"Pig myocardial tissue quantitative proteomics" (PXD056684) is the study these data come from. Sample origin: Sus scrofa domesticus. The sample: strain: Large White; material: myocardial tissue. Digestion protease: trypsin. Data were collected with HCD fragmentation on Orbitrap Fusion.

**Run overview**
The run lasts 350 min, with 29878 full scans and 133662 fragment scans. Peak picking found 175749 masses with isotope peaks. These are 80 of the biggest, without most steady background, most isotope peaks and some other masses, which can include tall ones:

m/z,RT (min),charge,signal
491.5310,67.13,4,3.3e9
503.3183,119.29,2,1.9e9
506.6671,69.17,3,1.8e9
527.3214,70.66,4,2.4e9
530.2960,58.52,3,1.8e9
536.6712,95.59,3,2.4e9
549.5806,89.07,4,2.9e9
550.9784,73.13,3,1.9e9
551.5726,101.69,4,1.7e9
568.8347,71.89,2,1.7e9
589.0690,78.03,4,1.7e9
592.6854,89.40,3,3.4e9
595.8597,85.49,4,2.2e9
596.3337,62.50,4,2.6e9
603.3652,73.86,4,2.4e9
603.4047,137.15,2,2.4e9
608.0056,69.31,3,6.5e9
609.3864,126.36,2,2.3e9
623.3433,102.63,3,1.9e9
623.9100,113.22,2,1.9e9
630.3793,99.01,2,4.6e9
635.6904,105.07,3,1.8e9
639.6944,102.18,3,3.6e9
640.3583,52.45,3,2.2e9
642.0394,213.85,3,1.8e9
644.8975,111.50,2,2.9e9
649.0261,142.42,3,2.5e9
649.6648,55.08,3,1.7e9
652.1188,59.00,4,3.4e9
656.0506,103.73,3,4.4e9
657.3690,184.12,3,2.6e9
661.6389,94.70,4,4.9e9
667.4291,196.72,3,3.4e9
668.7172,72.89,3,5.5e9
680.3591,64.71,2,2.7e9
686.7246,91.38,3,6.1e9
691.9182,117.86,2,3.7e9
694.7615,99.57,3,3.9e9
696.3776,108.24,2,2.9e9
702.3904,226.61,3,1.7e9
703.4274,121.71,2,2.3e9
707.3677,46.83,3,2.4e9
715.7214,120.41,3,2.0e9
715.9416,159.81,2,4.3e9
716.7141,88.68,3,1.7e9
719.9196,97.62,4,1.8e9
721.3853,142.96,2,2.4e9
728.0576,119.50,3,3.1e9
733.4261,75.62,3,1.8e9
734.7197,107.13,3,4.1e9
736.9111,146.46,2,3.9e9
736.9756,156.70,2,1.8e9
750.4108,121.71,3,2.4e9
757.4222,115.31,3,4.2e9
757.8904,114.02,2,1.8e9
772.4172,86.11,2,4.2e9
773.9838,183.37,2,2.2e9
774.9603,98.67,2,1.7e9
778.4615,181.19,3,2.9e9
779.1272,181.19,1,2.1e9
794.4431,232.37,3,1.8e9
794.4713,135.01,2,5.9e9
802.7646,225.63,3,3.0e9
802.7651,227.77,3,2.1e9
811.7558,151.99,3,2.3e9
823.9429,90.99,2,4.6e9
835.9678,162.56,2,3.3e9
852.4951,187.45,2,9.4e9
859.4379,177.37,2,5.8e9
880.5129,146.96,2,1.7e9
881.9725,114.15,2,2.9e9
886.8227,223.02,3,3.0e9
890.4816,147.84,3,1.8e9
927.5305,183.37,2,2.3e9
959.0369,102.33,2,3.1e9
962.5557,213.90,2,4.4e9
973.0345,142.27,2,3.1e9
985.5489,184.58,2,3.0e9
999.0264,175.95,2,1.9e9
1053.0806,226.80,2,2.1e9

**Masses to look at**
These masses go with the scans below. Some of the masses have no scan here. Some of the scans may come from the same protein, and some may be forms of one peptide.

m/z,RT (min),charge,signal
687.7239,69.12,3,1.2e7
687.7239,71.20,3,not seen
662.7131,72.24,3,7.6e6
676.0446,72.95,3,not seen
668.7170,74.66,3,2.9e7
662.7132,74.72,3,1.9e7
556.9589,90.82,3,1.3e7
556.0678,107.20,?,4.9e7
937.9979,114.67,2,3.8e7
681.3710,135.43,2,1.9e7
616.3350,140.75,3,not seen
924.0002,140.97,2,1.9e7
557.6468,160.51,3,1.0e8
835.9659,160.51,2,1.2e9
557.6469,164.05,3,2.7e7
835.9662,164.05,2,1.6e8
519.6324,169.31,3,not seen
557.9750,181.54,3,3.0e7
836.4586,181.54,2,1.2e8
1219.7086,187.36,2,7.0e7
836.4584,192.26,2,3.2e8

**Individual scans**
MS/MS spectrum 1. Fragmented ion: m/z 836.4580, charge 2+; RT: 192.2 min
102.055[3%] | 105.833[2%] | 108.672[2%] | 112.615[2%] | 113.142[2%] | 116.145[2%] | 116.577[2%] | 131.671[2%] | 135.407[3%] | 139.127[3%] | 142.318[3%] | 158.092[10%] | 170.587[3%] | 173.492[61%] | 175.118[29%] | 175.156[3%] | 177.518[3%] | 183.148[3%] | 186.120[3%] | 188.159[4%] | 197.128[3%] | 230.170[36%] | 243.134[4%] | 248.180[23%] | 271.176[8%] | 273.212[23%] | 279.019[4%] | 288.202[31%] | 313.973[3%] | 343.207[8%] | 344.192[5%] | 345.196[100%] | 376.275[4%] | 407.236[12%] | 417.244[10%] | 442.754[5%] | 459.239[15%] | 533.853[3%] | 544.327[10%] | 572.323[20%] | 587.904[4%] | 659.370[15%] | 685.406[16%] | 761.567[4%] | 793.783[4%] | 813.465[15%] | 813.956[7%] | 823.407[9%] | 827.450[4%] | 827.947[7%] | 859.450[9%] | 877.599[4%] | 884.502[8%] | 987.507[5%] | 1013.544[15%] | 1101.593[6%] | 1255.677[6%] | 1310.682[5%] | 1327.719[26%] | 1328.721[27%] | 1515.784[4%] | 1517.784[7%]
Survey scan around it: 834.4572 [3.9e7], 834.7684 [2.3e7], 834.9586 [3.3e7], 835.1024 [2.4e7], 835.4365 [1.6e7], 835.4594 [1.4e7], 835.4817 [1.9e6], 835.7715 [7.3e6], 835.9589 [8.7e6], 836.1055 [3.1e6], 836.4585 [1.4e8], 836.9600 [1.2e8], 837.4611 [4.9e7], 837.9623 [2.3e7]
Ranking:
- [+229.1629]-N[+0.9840]NLLQAELEELR, probability 99%
Source protein: Myosin-7 (MYH7, P79293)
Explained peaks: 102.06 is E immonium, 158.09 is y1-NH3, 175.12 is y1, 230.17 is intact tag, 243.13 is EL internal, 271.18 is y2-NH3, 288.20 is y2, 345.20 is b1, 417.24 is y3, 459.24 is b2, 544.33 is a3, 572.32 is b3, 659.37 is y5, 685.41 is b4, 813.47 is b5, 827.45 is p-H2O^2+, 827.95 is p-NH3^2+, 859.45 is y7, 884.50 is b6, 987.51 is y8, 1013.54 is b7, 1255.68 is b9, 1310.68 is y11-NH3, 1327.72 is y11, 1328.72 is y11 13C

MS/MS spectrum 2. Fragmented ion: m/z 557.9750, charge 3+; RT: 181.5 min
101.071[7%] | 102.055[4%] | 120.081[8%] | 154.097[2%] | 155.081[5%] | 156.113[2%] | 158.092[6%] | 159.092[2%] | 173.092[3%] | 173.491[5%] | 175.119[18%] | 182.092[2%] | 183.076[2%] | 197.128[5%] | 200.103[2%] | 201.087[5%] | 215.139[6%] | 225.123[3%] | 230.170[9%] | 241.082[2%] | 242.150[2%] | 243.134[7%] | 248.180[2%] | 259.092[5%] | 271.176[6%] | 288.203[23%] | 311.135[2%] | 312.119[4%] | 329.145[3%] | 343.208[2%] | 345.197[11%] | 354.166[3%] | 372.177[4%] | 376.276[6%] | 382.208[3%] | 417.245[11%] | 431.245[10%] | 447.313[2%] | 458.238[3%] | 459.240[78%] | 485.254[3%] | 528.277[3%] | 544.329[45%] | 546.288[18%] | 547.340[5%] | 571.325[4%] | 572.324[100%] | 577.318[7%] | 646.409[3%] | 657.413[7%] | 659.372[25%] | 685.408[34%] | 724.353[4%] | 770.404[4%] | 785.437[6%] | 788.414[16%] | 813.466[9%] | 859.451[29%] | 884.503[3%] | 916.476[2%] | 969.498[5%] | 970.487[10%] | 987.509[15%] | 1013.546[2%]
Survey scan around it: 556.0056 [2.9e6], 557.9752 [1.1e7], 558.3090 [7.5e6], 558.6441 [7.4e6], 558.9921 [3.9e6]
The same neutral mass as scan 1, at another charge, but 11 min earlier. Recurring here: that scan's b6, b7, y1, y2, y3, y5, y7 and y8.
Ranking:
- [+229.1629]-N[+0.9840]NLLQAELEELR, probability 95%
- [+229.1629]-NN[+0.9840]LLQAELEELR, probability 5%
Source protein: Myosin-7 (MYH7, P79293)
Explained peaks for the first candidate: 101.07 is Q immonium, 102.06 is E immonium, 158.09 is y1-NH3, 173.09 is AE-CO internal, 175.12 is y1, 183.08 is AE-H2O internal, 200.10 is QA internal, 201.09 is AE internal, 215.14 is EL-CO internal, 225.12 is EL-H2O internal, 230.17 is intact tag, 241.08 is EE-H2O internal, 242.15 is LQ internal, 243.13 is EL internal, 259.09 is EE internal, 271.18 is y2-NH3, 288.20 is y2, 311.14 is QAE-H2O internal, 329.15 is QAE internal, 345.20 is b1, 354.17 is ELE-H2O internal, 372.18 is ELE internal, 417.25 is y3, 431.25 is a2, 459.24 is b2, 485.25 is y8-H2O^2+, 528.28 is y4-H2O, 544.33 is a3, 546.29 is y4, 572.32 is b3, 657.41 is a4, 659.37 is y5, 685.41 is b4, 770.40 is y6-H2O, 788.41 is y6, 813.47 is b5, 859.45 is y7, 884.50 is b6, 969.50 is y8-H2O, 970.49 is y8-NH3, 987.51 is y8, 1013.55 is b7

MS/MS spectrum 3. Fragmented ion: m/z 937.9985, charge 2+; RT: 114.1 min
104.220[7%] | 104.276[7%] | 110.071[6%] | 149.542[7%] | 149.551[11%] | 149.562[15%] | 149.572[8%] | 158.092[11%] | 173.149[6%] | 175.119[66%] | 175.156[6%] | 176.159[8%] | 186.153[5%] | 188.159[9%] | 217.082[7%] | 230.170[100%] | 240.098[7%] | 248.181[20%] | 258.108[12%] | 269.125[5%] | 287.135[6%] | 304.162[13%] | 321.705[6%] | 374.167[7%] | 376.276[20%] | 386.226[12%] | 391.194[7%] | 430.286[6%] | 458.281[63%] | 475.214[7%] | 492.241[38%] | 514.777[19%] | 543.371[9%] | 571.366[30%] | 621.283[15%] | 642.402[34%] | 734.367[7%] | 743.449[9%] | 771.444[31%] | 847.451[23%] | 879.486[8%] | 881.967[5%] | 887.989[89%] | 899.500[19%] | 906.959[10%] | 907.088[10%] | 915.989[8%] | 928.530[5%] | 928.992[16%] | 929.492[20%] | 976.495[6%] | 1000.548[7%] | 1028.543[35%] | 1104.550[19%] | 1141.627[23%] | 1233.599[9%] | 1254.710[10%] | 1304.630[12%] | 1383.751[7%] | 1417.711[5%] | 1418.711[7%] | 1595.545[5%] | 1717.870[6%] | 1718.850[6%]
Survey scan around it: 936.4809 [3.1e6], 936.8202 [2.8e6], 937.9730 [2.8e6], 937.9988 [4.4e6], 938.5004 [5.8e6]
Ranking:
- [+229.1629]-K[+100.0160]LAEQELIETSER, probability 90%
Source protein: Myosin-7 (MYH7, P79293)
Explained peaks: 158.09 is y1-NH3, 175.12 is y1, 217.08 is SE internal, 230.17 is intact tag, 240.10 is EQ-H2O internal, 258.11 is EQ internal, 287.14 is y2-NH3, 304.16 is y2, 374.17 is y3-NH3, 391.19 is y3, 430.29 is a1, 458.28 is b1, 475.21 is y4-NH3, 492.24 is y4, 514.78 is b6^2+, 543.37 is a2, 571.37 is b2, 621.28 is y5, 642.40 is b3, 734.37 is y6, 743.45 is a4, 771.44 is b4, 847.45 is y7, 899.50 is b5, 928.99 is p-H2O^2+, 929.49 is p-NH3^2+, 976.50 is y8, 1000.55 is a6, 1028.54 is b6, 1104.55 is y9, 1141.63 is b7, 1233.60 is y10, 1254.71 is b8, 1304.63 is y11, 1383.75 is b9, 1417.71 is y12, 1418.71 is y12 13C

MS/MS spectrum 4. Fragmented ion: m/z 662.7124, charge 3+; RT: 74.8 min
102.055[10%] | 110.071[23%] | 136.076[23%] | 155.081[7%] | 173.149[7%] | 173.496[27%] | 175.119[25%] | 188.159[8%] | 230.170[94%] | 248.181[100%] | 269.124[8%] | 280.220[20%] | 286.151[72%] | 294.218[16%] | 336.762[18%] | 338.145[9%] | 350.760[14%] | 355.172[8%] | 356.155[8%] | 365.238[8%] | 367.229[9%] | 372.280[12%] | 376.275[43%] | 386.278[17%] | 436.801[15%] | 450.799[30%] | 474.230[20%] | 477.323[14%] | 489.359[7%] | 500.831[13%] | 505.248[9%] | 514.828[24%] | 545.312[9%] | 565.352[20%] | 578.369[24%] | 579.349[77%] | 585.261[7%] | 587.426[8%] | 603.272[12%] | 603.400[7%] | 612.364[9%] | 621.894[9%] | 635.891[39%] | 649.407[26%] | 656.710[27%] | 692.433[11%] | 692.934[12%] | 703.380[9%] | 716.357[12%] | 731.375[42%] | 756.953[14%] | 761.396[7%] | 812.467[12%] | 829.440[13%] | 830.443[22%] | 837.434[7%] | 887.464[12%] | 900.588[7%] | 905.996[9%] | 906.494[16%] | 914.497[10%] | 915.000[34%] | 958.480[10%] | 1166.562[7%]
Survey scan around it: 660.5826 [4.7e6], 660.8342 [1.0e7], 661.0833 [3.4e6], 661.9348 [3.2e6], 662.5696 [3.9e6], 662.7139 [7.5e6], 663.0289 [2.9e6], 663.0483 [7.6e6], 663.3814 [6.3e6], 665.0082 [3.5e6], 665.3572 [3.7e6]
Ranking:
- [+229.1629]-K[+229.1629]LAEQELIETSE[-18.0106]R, probability 90%
Source protein: Myosin-7 (MYH7, P79293)
Explained peaks: 102.06 is E immonium, 175.12 is y1, 230.17 is intact tag, 269.12 is y2-NH3, 286.15 is y2, 294.22 is b1^2+, 350.76 is b2^2+, 355.17 is y3-H2O, 356.16 is y3-NH3, 386.28 is b3^2+, 450.80 is b4^2+, 474.23 is y4, 514.83 is b5^2+, 579.35 is b6^2+, 585.26 is y5-H2O, 587.43 is b1, 603.27 is y5, 635.89 is b7^2+, 656.71 is p-H2O^3+, 692.43 is b8^2+, 692.93 is b8^2+ 13C, 716.36 is y6, 756.95 is b9^2+, 829.44 is y7, 900.59 is b4, 958.48 is y8

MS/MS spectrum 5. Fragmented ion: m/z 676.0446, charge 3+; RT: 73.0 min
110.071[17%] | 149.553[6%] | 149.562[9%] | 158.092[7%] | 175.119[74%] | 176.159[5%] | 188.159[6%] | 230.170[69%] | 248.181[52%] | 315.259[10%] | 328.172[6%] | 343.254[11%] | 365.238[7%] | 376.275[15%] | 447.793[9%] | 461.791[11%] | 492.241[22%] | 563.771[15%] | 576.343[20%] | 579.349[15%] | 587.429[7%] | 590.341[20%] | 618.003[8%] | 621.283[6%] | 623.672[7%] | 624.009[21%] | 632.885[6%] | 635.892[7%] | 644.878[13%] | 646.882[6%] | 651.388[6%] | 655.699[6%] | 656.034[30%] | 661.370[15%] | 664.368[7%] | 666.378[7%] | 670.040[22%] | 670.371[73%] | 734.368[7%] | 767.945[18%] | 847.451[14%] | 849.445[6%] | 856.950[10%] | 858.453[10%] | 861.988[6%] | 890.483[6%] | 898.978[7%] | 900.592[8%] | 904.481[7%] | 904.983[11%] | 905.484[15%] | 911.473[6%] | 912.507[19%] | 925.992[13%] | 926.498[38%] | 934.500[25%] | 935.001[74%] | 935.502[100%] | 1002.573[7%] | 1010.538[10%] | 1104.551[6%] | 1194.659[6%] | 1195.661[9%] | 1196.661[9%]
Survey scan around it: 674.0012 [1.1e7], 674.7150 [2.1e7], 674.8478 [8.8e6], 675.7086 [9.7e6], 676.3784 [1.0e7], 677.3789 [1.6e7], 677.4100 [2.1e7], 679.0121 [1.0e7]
Compared with scan 4, this peptide measures about 40.00 Da heavier. Shared peaks include scan 4's b1, b4 and y1.
Ranking:
- [+229.1629]-K[+229.1629]LAEQELIETSER with a sodium ion in place of a proton (+21.982 Da); the site is not settled, probability 90%
Source protein: Myosin-7 (MYH7, P79293)
Explained peaks: 158.09 is y1-NH3, 175.12 is y1, 230.17 is intact tag, 492.24 is y4, 563.77 is y9^2+, 587.43 is b1, 590.34 is b6^2+, 621.28 is y5, 646.88 is b7^2+, 670.04 is p-H2O^3+, 670.37 is p-NH3^3+, 734.37 is y6, 767.95 is b9^2+, 847.45 is y7, 861.99 is b11^2+, 900.59 is b4, 926.50 is b12^2+

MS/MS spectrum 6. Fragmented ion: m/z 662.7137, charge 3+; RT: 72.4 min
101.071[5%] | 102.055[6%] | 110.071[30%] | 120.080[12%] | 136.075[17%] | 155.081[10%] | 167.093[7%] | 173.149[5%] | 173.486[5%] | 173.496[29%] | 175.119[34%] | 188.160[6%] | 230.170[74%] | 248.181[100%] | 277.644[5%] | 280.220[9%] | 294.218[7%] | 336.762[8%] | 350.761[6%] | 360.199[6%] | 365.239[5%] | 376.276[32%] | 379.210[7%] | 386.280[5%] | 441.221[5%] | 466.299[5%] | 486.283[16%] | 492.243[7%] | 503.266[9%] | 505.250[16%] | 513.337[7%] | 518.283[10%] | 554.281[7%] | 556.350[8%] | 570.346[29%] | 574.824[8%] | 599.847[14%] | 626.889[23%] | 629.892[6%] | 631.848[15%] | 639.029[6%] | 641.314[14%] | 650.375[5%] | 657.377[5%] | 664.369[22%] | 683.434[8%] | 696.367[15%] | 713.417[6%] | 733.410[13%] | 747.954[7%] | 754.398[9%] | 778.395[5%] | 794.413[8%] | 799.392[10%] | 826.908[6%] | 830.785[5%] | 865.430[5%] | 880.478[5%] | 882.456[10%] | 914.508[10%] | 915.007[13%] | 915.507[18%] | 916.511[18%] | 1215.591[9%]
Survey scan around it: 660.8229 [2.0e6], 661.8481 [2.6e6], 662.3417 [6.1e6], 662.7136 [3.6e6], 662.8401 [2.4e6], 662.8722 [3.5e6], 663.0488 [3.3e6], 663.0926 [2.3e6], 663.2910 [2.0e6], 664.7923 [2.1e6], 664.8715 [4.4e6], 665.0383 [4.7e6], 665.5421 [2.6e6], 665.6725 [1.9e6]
Ranking:
- [+229.1629]-K[+229.1629]LAE[-18.0106]QELIETSER, probability 45%
- [+229.1629]-K[+229.1629]LAEQE[-18.0106]LIETSER, probability 45%
Source protein: Myosin-7 (MYH7, P79293)
Explained peaks for the first candidate: 101.07 is Q immonium, 102.06 is E immonium, 175.12 is y1, 230.17 is intact tag, 294.22 is b1^2+, 350.76 is b2^2+, 386.28 is b3^2+, 492.24 is y4, 570.35 is b6^2+, 626.89 is b7^2+, 683.43 is b8^2+, 747.95 is b9^2+, 1215.59 is y10

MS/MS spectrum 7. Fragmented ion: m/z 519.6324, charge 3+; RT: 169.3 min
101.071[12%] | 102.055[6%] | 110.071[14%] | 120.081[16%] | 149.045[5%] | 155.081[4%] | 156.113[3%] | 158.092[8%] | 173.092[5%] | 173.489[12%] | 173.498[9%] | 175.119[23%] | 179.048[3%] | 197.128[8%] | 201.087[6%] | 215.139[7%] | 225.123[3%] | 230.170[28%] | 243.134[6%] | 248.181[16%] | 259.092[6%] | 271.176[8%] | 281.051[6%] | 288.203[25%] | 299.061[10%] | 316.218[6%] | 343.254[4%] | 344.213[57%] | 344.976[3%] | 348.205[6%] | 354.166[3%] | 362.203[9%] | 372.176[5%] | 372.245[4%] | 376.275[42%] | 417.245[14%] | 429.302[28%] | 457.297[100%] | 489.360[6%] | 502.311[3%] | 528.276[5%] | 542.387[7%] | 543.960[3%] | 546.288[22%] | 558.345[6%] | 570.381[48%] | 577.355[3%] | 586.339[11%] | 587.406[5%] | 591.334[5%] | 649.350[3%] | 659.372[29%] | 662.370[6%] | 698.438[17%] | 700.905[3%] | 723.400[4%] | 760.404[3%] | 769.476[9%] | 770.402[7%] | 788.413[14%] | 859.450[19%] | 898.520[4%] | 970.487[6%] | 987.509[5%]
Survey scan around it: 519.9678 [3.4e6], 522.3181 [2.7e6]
Ranking:
- [+229.1629]-NLLQAEIEELR, probability 50%
- [+229.1629]-NLLQAELEELR, probability 50%
Source protein: Myosin-7 (MYH7, P79293) (or a close relative)
Explained peaks for the first candidate: 101.07 is Q immonium, 102.06 is E immonium, 158.09 is y1-NH3, 173.09 is AE-CO internal, 175.12 is y1, 201.09 is AE internal, 215.14 is EI-CO internal, 225.12 is EI-H2O internal, 230.17 is intact tag, 243.13 is EI internal, 259.09 is EE internal, 271.18 is y2-NH3, 288.20 is y2, 316.22 is a1, 344.21 is b1, 354.17 is EIE-H2O internal, 372.18 is EIE internal, 417.25 is y3, 429.30 is a2, 457.30 is b2, 528.28 is y4-H2O, 542.39 is a3, 546.29 is y4, 570.38 is b3, 659.37 is y5, 698.44 is b4, 769.48 is b5, 770.40 is y6-H2O, 788.41 is y6, 859.45 is y7, 898.52 is b6, 970.49 is y8-NH3, 987.51 is y8

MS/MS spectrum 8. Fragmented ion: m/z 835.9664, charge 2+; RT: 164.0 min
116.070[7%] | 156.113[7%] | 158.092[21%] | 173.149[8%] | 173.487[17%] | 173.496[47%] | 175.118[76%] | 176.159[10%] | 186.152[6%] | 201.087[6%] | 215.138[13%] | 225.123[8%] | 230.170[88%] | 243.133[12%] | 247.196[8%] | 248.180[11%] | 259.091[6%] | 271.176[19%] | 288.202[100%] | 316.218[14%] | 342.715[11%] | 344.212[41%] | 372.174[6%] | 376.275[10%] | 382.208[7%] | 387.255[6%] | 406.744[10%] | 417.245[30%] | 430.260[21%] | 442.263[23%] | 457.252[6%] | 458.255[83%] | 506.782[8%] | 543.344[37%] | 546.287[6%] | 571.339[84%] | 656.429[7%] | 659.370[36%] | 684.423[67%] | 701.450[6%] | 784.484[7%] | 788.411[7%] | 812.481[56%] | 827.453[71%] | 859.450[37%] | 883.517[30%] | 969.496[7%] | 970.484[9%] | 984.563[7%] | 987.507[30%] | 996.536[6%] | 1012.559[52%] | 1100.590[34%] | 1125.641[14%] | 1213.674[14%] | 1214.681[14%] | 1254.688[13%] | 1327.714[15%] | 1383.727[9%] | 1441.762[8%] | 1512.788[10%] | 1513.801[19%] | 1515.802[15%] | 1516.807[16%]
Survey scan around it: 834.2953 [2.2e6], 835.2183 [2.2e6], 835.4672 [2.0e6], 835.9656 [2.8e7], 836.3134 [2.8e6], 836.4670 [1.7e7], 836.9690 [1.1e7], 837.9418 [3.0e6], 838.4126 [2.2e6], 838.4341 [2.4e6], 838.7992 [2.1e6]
Compared with scan 1, the neutral mass is about 0.98 Da lighter. Recurring here: scan 1's y1, y2, y3, y5, y7, y8 and y11. Shifted by that mass: scan 1's b1 to 344.21, b2 to 458.26, b3 to 571.34, b4 to 684.42, b5 to 812.48.
Ranking:
- [+229.1629]-NNLLQAELEELR, probability 99%
Source protein: Myosin-7 (MYH7, P79293)
Explained peaks: 158.09 is y1-NH3, 175.12 is y1, 201.09 is AE internal, 215.14 is EL-CO internal, 225.12 is EL-H2O internal, 230.17 is intact tag, 243.13 is EL internal, 259.09 is EE internal, 271.18 is y2-NH3, 288.20 is y2, 316.22 is a1, 344.21 is b1, 372.17 is ELE internal, 417.25 is y3, 430.26 is a2, 458.26 is b2, 543.34 is a3, 546.29 is y4, 571.34 is b3, 656.43 is a4, 659.37 is y5, 684.42 is b4, 784.48 is a5, 788.41 is y6, 812.48 is b5, 827.45 is p-NH3^2+, 859.45 is y7, 883.52 is b6, 969.50 is y8-H2O, 970.48 is y8-NH3, 984.56 is a7, 987.51 is y8, 1012.56 is b7, 1100.59 is y9, 1125.64 is b8, 1213.67 is y10, 1214.68 is y10 13C, 1254.69 is b9, 1327.71 is y11, 1383.73 is b10

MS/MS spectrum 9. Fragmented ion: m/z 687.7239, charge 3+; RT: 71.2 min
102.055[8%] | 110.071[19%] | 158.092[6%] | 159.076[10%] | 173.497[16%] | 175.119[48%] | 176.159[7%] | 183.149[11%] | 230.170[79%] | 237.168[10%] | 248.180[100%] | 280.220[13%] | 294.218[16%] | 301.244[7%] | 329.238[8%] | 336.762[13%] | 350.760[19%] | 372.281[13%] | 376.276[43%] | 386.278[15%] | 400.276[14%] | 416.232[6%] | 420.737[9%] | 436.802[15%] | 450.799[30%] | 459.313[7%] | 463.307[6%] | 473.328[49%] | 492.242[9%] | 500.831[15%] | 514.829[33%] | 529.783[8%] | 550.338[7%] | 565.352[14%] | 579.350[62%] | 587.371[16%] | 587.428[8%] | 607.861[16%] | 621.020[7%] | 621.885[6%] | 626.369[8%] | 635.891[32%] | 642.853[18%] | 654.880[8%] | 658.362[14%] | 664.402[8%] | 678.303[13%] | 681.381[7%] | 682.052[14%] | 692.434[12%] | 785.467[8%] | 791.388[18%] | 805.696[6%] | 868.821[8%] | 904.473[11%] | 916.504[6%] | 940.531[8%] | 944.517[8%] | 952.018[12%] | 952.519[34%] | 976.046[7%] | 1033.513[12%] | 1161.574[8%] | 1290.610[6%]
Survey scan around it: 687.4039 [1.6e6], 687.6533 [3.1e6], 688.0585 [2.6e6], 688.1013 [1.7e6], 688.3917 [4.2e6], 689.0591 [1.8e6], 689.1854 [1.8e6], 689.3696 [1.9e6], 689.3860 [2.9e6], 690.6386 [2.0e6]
Compared with scan 5, the neutral mass is about 35.04 Da heavier. The peaks in common include scan 5's b1, y1 and y4. Moved by the same mass, divided by the ion's charge: that scan's b9^2+ to 785.47.
Ranking:
- [+229.1629]-K[+229.1629]LAEQELIE[+57.0215]TSER, probability 90%
Source protein: Myosin-7 (MYH7, P79293)
Explained peaks: 102.06 is E immonium, 158.09 is y1-NH3, 175.12 is y1, 230.17 is intact tag, 294.22 is b1^2+, 350.76 is b2^2+, 386.28 is b3^2+, 450.80 is b4^2+, 492.24 is y4, 514.83 is b5^2+, 579.35 is b6^2+, 587.43 is b1, 635.89 is b7^2+, 678.30 is y5, 682.05 is p-NH3^3+, 692.43 is b8^2+, 785.47 is b9^2+, 791.39 is y6, 904.47 is y7, 1033.51 is y8, 1161.57 is y9, 1290.61 is y10

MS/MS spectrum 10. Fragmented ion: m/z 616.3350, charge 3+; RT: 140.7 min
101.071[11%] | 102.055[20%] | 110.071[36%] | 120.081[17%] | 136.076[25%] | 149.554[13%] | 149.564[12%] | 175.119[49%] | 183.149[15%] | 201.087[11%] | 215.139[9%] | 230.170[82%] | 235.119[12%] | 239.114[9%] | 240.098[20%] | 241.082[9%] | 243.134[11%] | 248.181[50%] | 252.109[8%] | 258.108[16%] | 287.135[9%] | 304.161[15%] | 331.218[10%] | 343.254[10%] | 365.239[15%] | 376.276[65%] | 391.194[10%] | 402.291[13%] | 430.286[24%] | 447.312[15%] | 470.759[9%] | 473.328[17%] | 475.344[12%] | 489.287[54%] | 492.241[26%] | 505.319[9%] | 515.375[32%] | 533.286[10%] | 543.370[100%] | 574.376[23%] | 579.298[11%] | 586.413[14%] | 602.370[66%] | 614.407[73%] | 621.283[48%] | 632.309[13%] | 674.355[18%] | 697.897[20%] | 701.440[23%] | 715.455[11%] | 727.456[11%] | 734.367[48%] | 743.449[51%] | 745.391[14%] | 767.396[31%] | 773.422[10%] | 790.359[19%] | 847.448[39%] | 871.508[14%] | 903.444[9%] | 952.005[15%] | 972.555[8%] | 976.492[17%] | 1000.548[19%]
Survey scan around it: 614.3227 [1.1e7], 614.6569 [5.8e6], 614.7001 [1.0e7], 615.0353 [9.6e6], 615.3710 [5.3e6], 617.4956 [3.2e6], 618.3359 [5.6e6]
Against scan 3, this peptide measures about 28.00 Da lighter. The peaks in common include that scan's y1, y2, y3, y4, y5, y6, y7 and y8. Shifted by that mass: scan 3's b1 to 430.29, b2 to 543.37, b3 to 614.41, b4 to 743.45, b5 to 871.51.
Ranking:
- [+229.1629]-K[+72.0211]LAEQELIETSER, probability 75%
Source protein: Myosin-7 (MYH7, P79293), if the peptide is right
Explained peaks: 101.07 is Q immonium, 102.06 is E immonium, 175.12 is y1, 230.17 is intact tag, 287.14 is y2-NH3, 304.16 is y2, 391.19 is y3, 402.29 is a1, 430.29 is b1, 492.24 is y4, 515.38 is a2, 543.37 is b2, 586.41 is a3, 614.41 is b3, 621.28 is y5, 715.46 is a4, 734.37 is y6, 743.45 is b4, 847.45 is y7, 871.51 is b5, 972.56 is a6, 976.49 is y8, 1000.55 is b6

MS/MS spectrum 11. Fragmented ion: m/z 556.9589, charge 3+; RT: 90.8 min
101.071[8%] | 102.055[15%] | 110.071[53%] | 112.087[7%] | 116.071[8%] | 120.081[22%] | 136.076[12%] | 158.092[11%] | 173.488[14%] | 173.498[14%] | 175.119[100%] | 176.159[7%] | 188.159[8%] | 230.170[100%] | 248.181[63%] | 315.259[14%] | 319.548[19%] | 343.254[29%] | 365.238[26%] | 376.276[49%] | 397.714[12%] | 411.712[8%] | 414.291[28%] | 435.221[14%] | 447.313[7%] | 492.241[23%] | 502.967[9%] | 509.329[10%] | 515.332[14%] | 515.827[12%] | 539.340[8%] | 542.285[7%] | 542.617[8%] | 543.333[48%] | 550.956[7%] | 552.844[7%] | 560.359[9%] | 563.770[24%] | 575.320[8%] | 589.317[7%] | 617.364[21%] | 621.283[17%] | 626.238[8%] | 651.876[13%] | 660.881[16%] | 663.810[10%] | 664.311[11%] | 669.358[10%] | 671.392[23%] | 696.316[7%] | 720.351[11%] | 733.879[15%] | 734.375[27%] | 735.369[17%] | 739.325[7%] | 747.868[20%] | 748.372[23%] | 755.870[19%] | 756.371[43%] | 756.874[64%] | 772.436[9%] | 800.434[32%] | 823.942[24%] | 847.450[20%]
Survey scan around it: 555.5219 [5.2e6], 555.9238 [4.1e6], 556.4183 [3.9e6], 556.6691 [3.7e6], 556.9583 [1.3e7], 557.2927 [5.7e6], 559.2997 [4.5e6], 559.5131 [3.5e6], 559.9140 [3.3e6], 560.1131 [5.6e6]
Compared with scan 5, the neutral mass is about 357.26 Da lighter. Shared peaks include that scan's y1, y4, y5, y7 and y9^2+. Shifted by that mass: that scan's b4 to 543.33 (b3 here).
Ranking:
- [+229.1629]-LAEQELIETSER + a sodium ion in place of a proton (+21.982 Da) (site open), probability 90%
Source protein: Myosin-7 (MYH7, P79293)
Explained peaks: 101.07 is Q immonium, 102.06 is E immonium, 112.09 is R-NH3 immonium, 158.09 is y1-NH3, 175.12 is y1, 230.17 is intact tag, 315.26 is a1, 343.25 is b1, 414.29 is b2, 492.24 is y4, 543.33 is b3, 550.96 is p-H2O^3+, 563.77 is y9^2+, 621.28 is y5, 663.81 is y11^2+, 664.31 is y11^2+ 13C, 671.39 is b4, 847.45 is y7

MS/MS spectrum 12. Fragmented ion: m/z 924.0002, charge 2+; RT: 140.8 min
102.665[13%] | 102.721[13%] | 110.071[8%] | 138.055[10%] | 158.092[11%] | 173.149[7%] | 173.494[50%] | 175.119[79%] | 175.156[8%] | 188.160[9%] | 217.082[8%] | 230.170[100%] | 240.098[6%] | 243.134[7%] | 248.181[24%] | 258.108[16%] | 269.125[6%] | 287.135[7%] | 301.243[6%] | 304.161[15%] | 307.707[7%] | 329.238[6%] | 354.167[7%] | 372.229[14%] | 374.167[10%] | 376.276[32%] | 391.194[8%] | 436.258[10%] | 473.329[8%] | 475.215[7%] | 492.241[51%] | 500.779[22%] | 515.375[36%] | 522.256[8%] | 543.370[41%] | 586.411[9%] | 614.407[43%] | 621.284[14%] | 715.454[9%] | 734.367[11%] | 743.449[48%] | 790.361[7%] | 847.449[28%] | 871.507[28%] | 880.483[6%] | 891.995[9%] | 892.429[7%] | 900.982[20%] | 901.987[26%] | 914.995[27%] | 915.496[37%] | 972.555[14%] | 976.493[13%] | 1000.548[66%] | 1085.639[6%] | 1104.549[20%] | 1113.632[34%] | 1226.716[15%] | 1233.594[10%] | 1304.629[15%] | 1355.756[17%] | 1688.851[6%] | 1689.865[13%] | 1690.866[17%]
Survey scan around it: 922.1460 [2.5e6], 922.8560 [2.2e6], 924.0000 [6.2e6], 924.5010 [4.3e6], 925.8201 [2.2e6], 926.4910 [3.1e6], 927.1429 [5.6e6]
Relative to scan 3, this peptide measures about 28.00 Da lighter. The peaks in common include that scan's y4, y5, y6, y7, y8, y9, y10 and y11. Moved by the same mass: scan 3's b2 to 543.37, b3 to 614.41, b4 to 743.45, b5 to 871.51, b6 to 1000.55.
Ranking:
- [+229.1629]-K[+72.0211]LAEQELIETSER, probability 75%
Source protein: Myosin-7 (MYH7, P79293), if the peptide is right
Explained peaks: 158.09 is y1-NH3, 175.12 is y1, 217.08 is SE internal, 230.17 is intact tag, 240.10 is EQ-H2O internal, 243.13 is EL internal, 258.11 is EQ internal, 287.14 is y2-NH3, 304.16 is y2, 374.17 is y3-NH3, 391.19 is y3, 475.22 is y4-NH3, 492.24 is y4, 500.78 is b6^2+, 515.38 is a2, 543.37 is b2, 586.41 is a3, 614.41 is b3, 621.28 is y5, 715.45 is a4, 734.37 is y6, 743.45 is b4, 847.45 is y7, 871.51 is b5, 915.00 is p-H2O^2+, 915.50 is p-H2O^2+ 13C, 972.56 is a6, 976.49 is y8, 1000.55 is b6, 1085.64 is a7, 1104.55 is y9, 1113.63 is b7, 1226.72 is b8, 1233.59 is y10, 1304.63 is y11, 1355.76 is b9

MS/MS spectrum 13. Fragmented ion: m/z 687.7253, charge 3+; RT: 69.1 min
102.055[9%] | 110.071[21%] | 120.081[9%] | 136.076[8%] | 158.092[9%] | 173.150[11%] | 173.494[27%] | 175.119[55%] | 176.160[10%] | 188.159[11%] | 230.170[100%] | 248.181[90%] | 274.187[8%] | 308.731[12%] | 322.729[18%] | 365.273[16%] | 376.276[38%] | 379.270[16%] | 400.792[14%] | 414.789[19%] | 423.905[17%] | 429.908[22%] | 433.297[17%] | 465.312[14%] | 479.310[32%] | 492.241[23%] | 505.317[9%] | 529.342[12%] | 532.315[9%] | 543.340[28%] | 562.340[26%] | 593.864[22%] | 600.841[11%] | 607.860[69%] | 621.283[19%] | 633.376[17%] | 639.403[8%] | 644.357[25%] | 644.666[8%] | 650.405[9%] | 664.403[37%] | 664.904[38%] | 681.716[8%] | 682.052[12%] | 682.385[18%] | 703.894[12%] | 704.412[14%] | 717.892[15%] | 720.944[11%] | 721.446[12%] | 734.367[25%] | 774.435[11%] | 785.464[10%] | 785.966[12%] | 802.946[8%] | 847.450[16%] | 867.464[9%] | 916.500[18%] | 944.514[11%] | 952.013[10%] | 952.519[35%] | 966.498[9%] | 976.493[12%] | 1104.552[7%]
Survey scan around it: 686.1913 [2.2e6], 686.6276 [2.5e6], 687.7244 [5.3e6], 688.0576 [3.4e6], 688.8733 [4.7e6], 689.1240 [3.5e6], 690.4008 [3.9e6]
Ranking: no reliable match

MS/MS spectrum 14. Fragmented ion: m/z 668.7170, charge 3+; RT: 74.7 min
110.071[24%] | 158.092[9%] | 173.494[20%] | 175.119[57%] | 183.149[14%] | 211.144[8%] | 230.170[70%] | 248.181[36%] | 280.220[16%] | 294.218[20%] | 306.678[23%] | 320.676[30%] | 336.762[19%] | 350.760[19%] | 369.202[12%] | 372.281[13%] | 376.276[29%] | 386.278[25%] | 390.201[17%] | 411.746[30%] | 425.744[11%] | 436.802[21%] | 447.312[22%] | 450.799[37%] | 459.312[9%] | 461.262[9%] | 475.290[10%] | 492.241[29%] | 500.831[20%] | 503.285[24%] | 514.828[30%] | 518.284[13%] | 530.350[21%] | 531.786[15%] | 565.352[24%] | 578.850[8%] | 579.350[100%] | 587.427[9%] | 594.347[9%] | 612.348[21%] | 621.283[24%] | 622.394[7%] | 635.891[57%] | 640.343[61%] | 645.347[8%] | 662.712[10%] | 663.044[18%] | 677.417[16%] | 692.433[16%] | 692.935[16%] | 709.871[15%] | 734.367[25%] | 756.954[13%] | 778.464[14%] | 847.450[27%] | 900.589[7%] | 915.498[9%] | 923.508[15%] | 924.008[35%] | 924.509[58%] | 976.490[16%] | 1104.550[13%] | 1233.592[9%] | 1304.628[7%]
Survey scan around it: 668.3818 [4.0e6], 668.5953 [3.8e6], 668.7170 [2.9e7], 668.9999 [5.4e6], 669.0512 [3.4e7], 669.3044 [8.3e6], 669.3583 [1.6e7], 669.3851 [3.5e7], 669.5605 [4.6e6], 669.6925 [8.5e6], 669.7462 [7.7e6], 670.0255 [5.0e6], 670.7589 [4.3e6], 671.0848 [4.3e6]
Against scan 9, the neutral mass is about 57.02 Da lighter. Recurring here: scan 9's b3^2+, b4^2+, b5^2+, b6^2+, b7^2+, b8^2+, y1 and y4. Moved by the same mass, divided by the ion's charge: scan 9's b9^2+ to 756.95, y5 to 621.28, y6 to 734.37, y7 to 847.45, y8 to 976.49.
Ranking:
- [+229.1629]-K[+229.1629]LAEQELIETSER, probability 99%
Source protein: Myosin-7 (MYH7, P79293)
Explained peaks: 158.09 is y1-NH3, 175.12 is y1, 230.17 is intact tag, 294.22 is b1^2+, 350.76 is b2^2+, 386.28 is b3^2+, 450.80 is b4^2+, 492.24 is y4, 514.83 is b5^2+, 579.35 is b6^2+, 587.43 is b1, 621.28 is y5, 635.89 is b7^2+, 662.71 is p-H2O^3+, 663.04 is p-NH3^3+, 692.43 is b8^2+, 692.94 is b8^2+ 13C, 734.37 is y6, 756.95 is b9^2+, 847.45 is y7, 900.59 is b4, 976.49 is y8, 1104.55 is y9, 1233.59 is y10, 1304.63 is y11

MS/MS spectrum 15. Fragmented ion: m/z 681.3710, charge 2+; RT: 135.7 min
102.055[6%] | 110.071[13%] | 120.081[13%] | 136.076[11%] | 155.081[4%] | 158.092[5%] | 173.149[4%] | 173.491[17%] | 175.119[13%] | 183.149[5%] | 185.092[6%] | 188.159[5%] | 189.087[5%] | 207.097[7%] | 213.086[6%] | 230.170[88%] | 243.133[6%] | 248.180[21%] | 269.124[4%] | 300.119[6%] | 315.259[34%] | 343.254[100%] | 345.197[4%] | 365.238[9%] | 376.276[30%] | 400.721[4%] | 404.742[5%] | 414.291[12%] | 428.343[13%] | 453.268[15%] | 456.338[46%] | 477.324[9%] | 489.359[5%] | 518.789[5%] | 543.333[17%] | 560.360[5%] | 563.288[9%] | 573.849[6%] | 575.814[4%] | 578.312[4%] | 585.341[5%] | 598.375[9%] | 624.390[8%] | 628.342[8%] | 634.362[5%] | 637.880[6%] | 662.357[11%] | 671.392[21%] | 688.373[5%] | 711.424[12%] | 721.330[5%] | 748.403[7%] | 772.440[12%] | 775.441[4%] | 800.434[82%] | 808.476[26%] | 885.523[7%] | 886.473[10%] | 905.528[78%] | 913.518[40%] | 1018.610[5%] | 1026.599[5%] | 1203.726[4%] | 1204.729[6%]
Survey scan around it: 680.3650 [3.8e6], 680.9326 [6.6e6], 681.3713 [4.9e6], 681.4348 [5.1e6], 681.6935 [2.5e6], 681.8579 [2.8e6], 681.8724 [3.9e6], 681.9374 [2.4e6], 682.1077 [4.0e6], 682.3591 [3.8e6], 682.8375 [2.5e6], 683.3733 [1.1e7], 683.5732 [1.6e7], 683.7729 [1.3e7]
Compared with scan 11, the neutral mass is about 307.13 Da lighter. Recurring here: that scan's b1, b2, b3 and b4.
Ranking:
- [+229.1629]-LAEQELIETS, probability 99%
Source protein: Myosin-7 (MYH7, P79293)
Explained peaks: 102.06 is E immonium, 189.09 is y2-H2O, 207.10 is y2, 230.17 is intact tag, 315.26 is a1, 343.25 is b1, 414.29 is b2, 543.33 is b3, 671.39 is b4, 772.44 is a5, 800.43 is b5, 885.52 is a6, 913.52 is b6, 1026.60 is b7

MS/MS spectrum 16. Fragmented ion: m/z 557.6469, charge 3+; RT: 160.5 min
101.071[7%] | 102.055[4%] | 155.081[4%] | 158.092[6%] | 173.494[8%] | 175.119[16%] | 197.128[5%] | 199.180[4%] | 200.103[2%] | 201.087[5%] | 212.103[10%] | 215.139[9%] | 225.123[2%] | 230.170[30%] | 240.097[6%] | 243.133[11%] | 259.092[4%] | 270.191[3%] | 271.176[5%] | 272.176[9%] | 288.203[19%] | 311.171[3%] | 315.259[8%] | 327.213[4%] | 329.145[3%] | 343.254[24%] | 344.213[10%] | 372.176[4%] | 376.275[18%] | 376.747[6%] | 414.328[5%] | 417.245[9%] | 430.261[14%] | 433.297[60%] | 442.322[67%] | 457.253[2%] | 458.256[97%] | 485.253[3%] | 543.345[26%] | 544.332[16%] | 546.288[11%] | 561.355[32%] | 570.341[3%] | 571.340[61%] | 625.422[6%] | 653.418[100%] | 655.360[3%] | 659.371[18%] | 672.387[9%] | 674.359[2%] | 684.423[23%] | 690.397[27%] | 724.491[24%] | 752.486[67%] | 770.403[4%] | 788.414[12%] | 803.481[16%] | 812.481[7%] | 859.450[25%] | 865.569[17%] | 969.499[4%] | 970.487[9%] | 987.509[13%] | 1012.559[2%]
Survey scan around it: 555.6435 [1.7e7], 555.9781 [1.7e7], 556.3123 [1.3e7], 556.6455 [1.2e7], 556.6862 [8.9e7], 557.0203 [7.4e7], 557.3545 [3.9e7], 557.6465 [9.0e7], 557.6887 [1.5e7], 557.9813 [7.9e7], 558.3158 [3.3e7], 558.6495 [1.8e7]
Same neutral mass as scan 8, in a different charge state, but 4 min earlier. Shared peaks include that scan's y1, y2, y3, y4, y5, y6, y7 and y8.
Ranking:
- [+229.1629]-NNLLQAELEELR, probability 99%
Source protein: Myosin-7 (MYH7, P79293)
Explained peaks: 101.07 is Q immonium, 102.06 is E immonium, 158.09 is y1-NH3, 175.12 is y1, 230.17 is intact tag, 270.19 is y2-H2O, 271.18 is y2-NH3, 288.20 is y2, 329.15 is QAE internal, 344.21 is b1, 372.18 is ELE internal, 417.25 is y3, 430.26 is a2, 458.26 is b2, 485.25 is y8-H2O^2+, 543.35 is a3, 546.29 is y4, 571.34 is b3, 655.36 is y11-H2O^2+, 659.37 is y5, 684.42 is b4, 770.40 is y6-H2O, 788.41 is y6, 812.48 is b5, 859.45 is y7, 969.50 is y8-H2O, 970.49 is y8-NH3, 987.51 is y8, 1012.56 is b7
Likely also present: [+229.1629]-IVPNVLLEQGK[+229.1629] (3+, m/z 556.69): 376.28 is y1, 433.30 is y2, 442.32 is b2, 561.36 is y3, 653.42 is b4, 690.40 is y4, 752.49 is b5, 803.48 is y5, 865.57 is b6

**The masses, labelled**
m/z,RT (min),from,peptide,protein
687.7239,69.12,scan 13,no label,-
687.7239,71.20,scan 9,[+229.1629]-K[+229.1629]LAEQELIE[+57.0215]TSER,MYH7
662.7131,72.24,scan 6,[+229.1629]-K[+229.1629]LAE[-18.0106]QELIETSER (site uncertain),MYH7
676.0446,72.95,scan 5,[+229.1629]-K[+229.1629]LAEQELIETSER with a sodium ion in place of a proton (+21.982 Da) (unlocalised),MYH7
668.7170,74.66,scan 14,[+229.1629]-K[+229.1629]LAEQELIETSER,MYH7
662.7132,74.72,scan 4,[+229.1629]-K[+229.1629]LAEQELIETSE[-18.0106]R,MYH7
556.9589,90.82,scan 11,"[+229.1629]-LAEQELIETSER, carrying a sodium ion in place of a proton (+21.982 Da) at an undetermined site",MYH7
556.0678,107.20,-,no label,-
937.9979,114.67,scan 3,[+229.1629]-K[+100.0160]LAEQELIETSER,MYH7
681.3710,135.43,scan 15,[+229.1629]-LAEQELIETS,MYH7
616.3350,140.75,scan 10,[+229.1629]-K[+72.0211]LAEQELIETSER (uncertain),"MYH7, if the peptide is right"
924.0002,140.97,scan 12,[+229.1629]-K[+72.0211]LAEQELIETSER (uncertain),"MYH7, if the peptide is right"
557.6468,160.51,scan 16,[+229.1629]-NNLLQAELEELR,MYH7
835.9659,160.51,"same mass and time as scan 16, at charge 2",[+229.1629]-NNLLQAELEELR,MYH7
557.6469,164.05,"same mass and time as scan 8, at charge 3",[+229.1629]-NNLLQAELEELR,MYH7
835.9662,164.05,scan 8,[+229.1629]-NNLLQAELEELR,MYH7
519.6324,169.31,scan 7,[+229.1629]-NLLQAEIEELR (I or L uncertain),MYH7 (or a close relative)
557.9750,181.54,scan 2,[+229.1629]-N[+0.9840]NLLQAELEELR (site uncertain),MYH7
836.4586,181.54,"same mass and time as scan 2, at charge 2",[+229.1629]-N[+0.9840]NLLQAELEELR (site uncertain),MYH7
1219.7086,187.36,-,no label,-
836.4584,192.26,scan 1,[+229.1629]-N[+0.9840]NLLQAELEELR,MYH7

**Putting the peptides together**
- Scans 1, 2, 3, 4, 5, 6, 7, 8, 9, 11, 14, 15 and 16: 5 peptides of Myosin-7 (MYH7, P79293). These scans cover residues 1678-1689 and 1700-1712 of its 1935 residues. 1 of the peptides could also come from a close relative. Scans 10 and 12 may belong here too.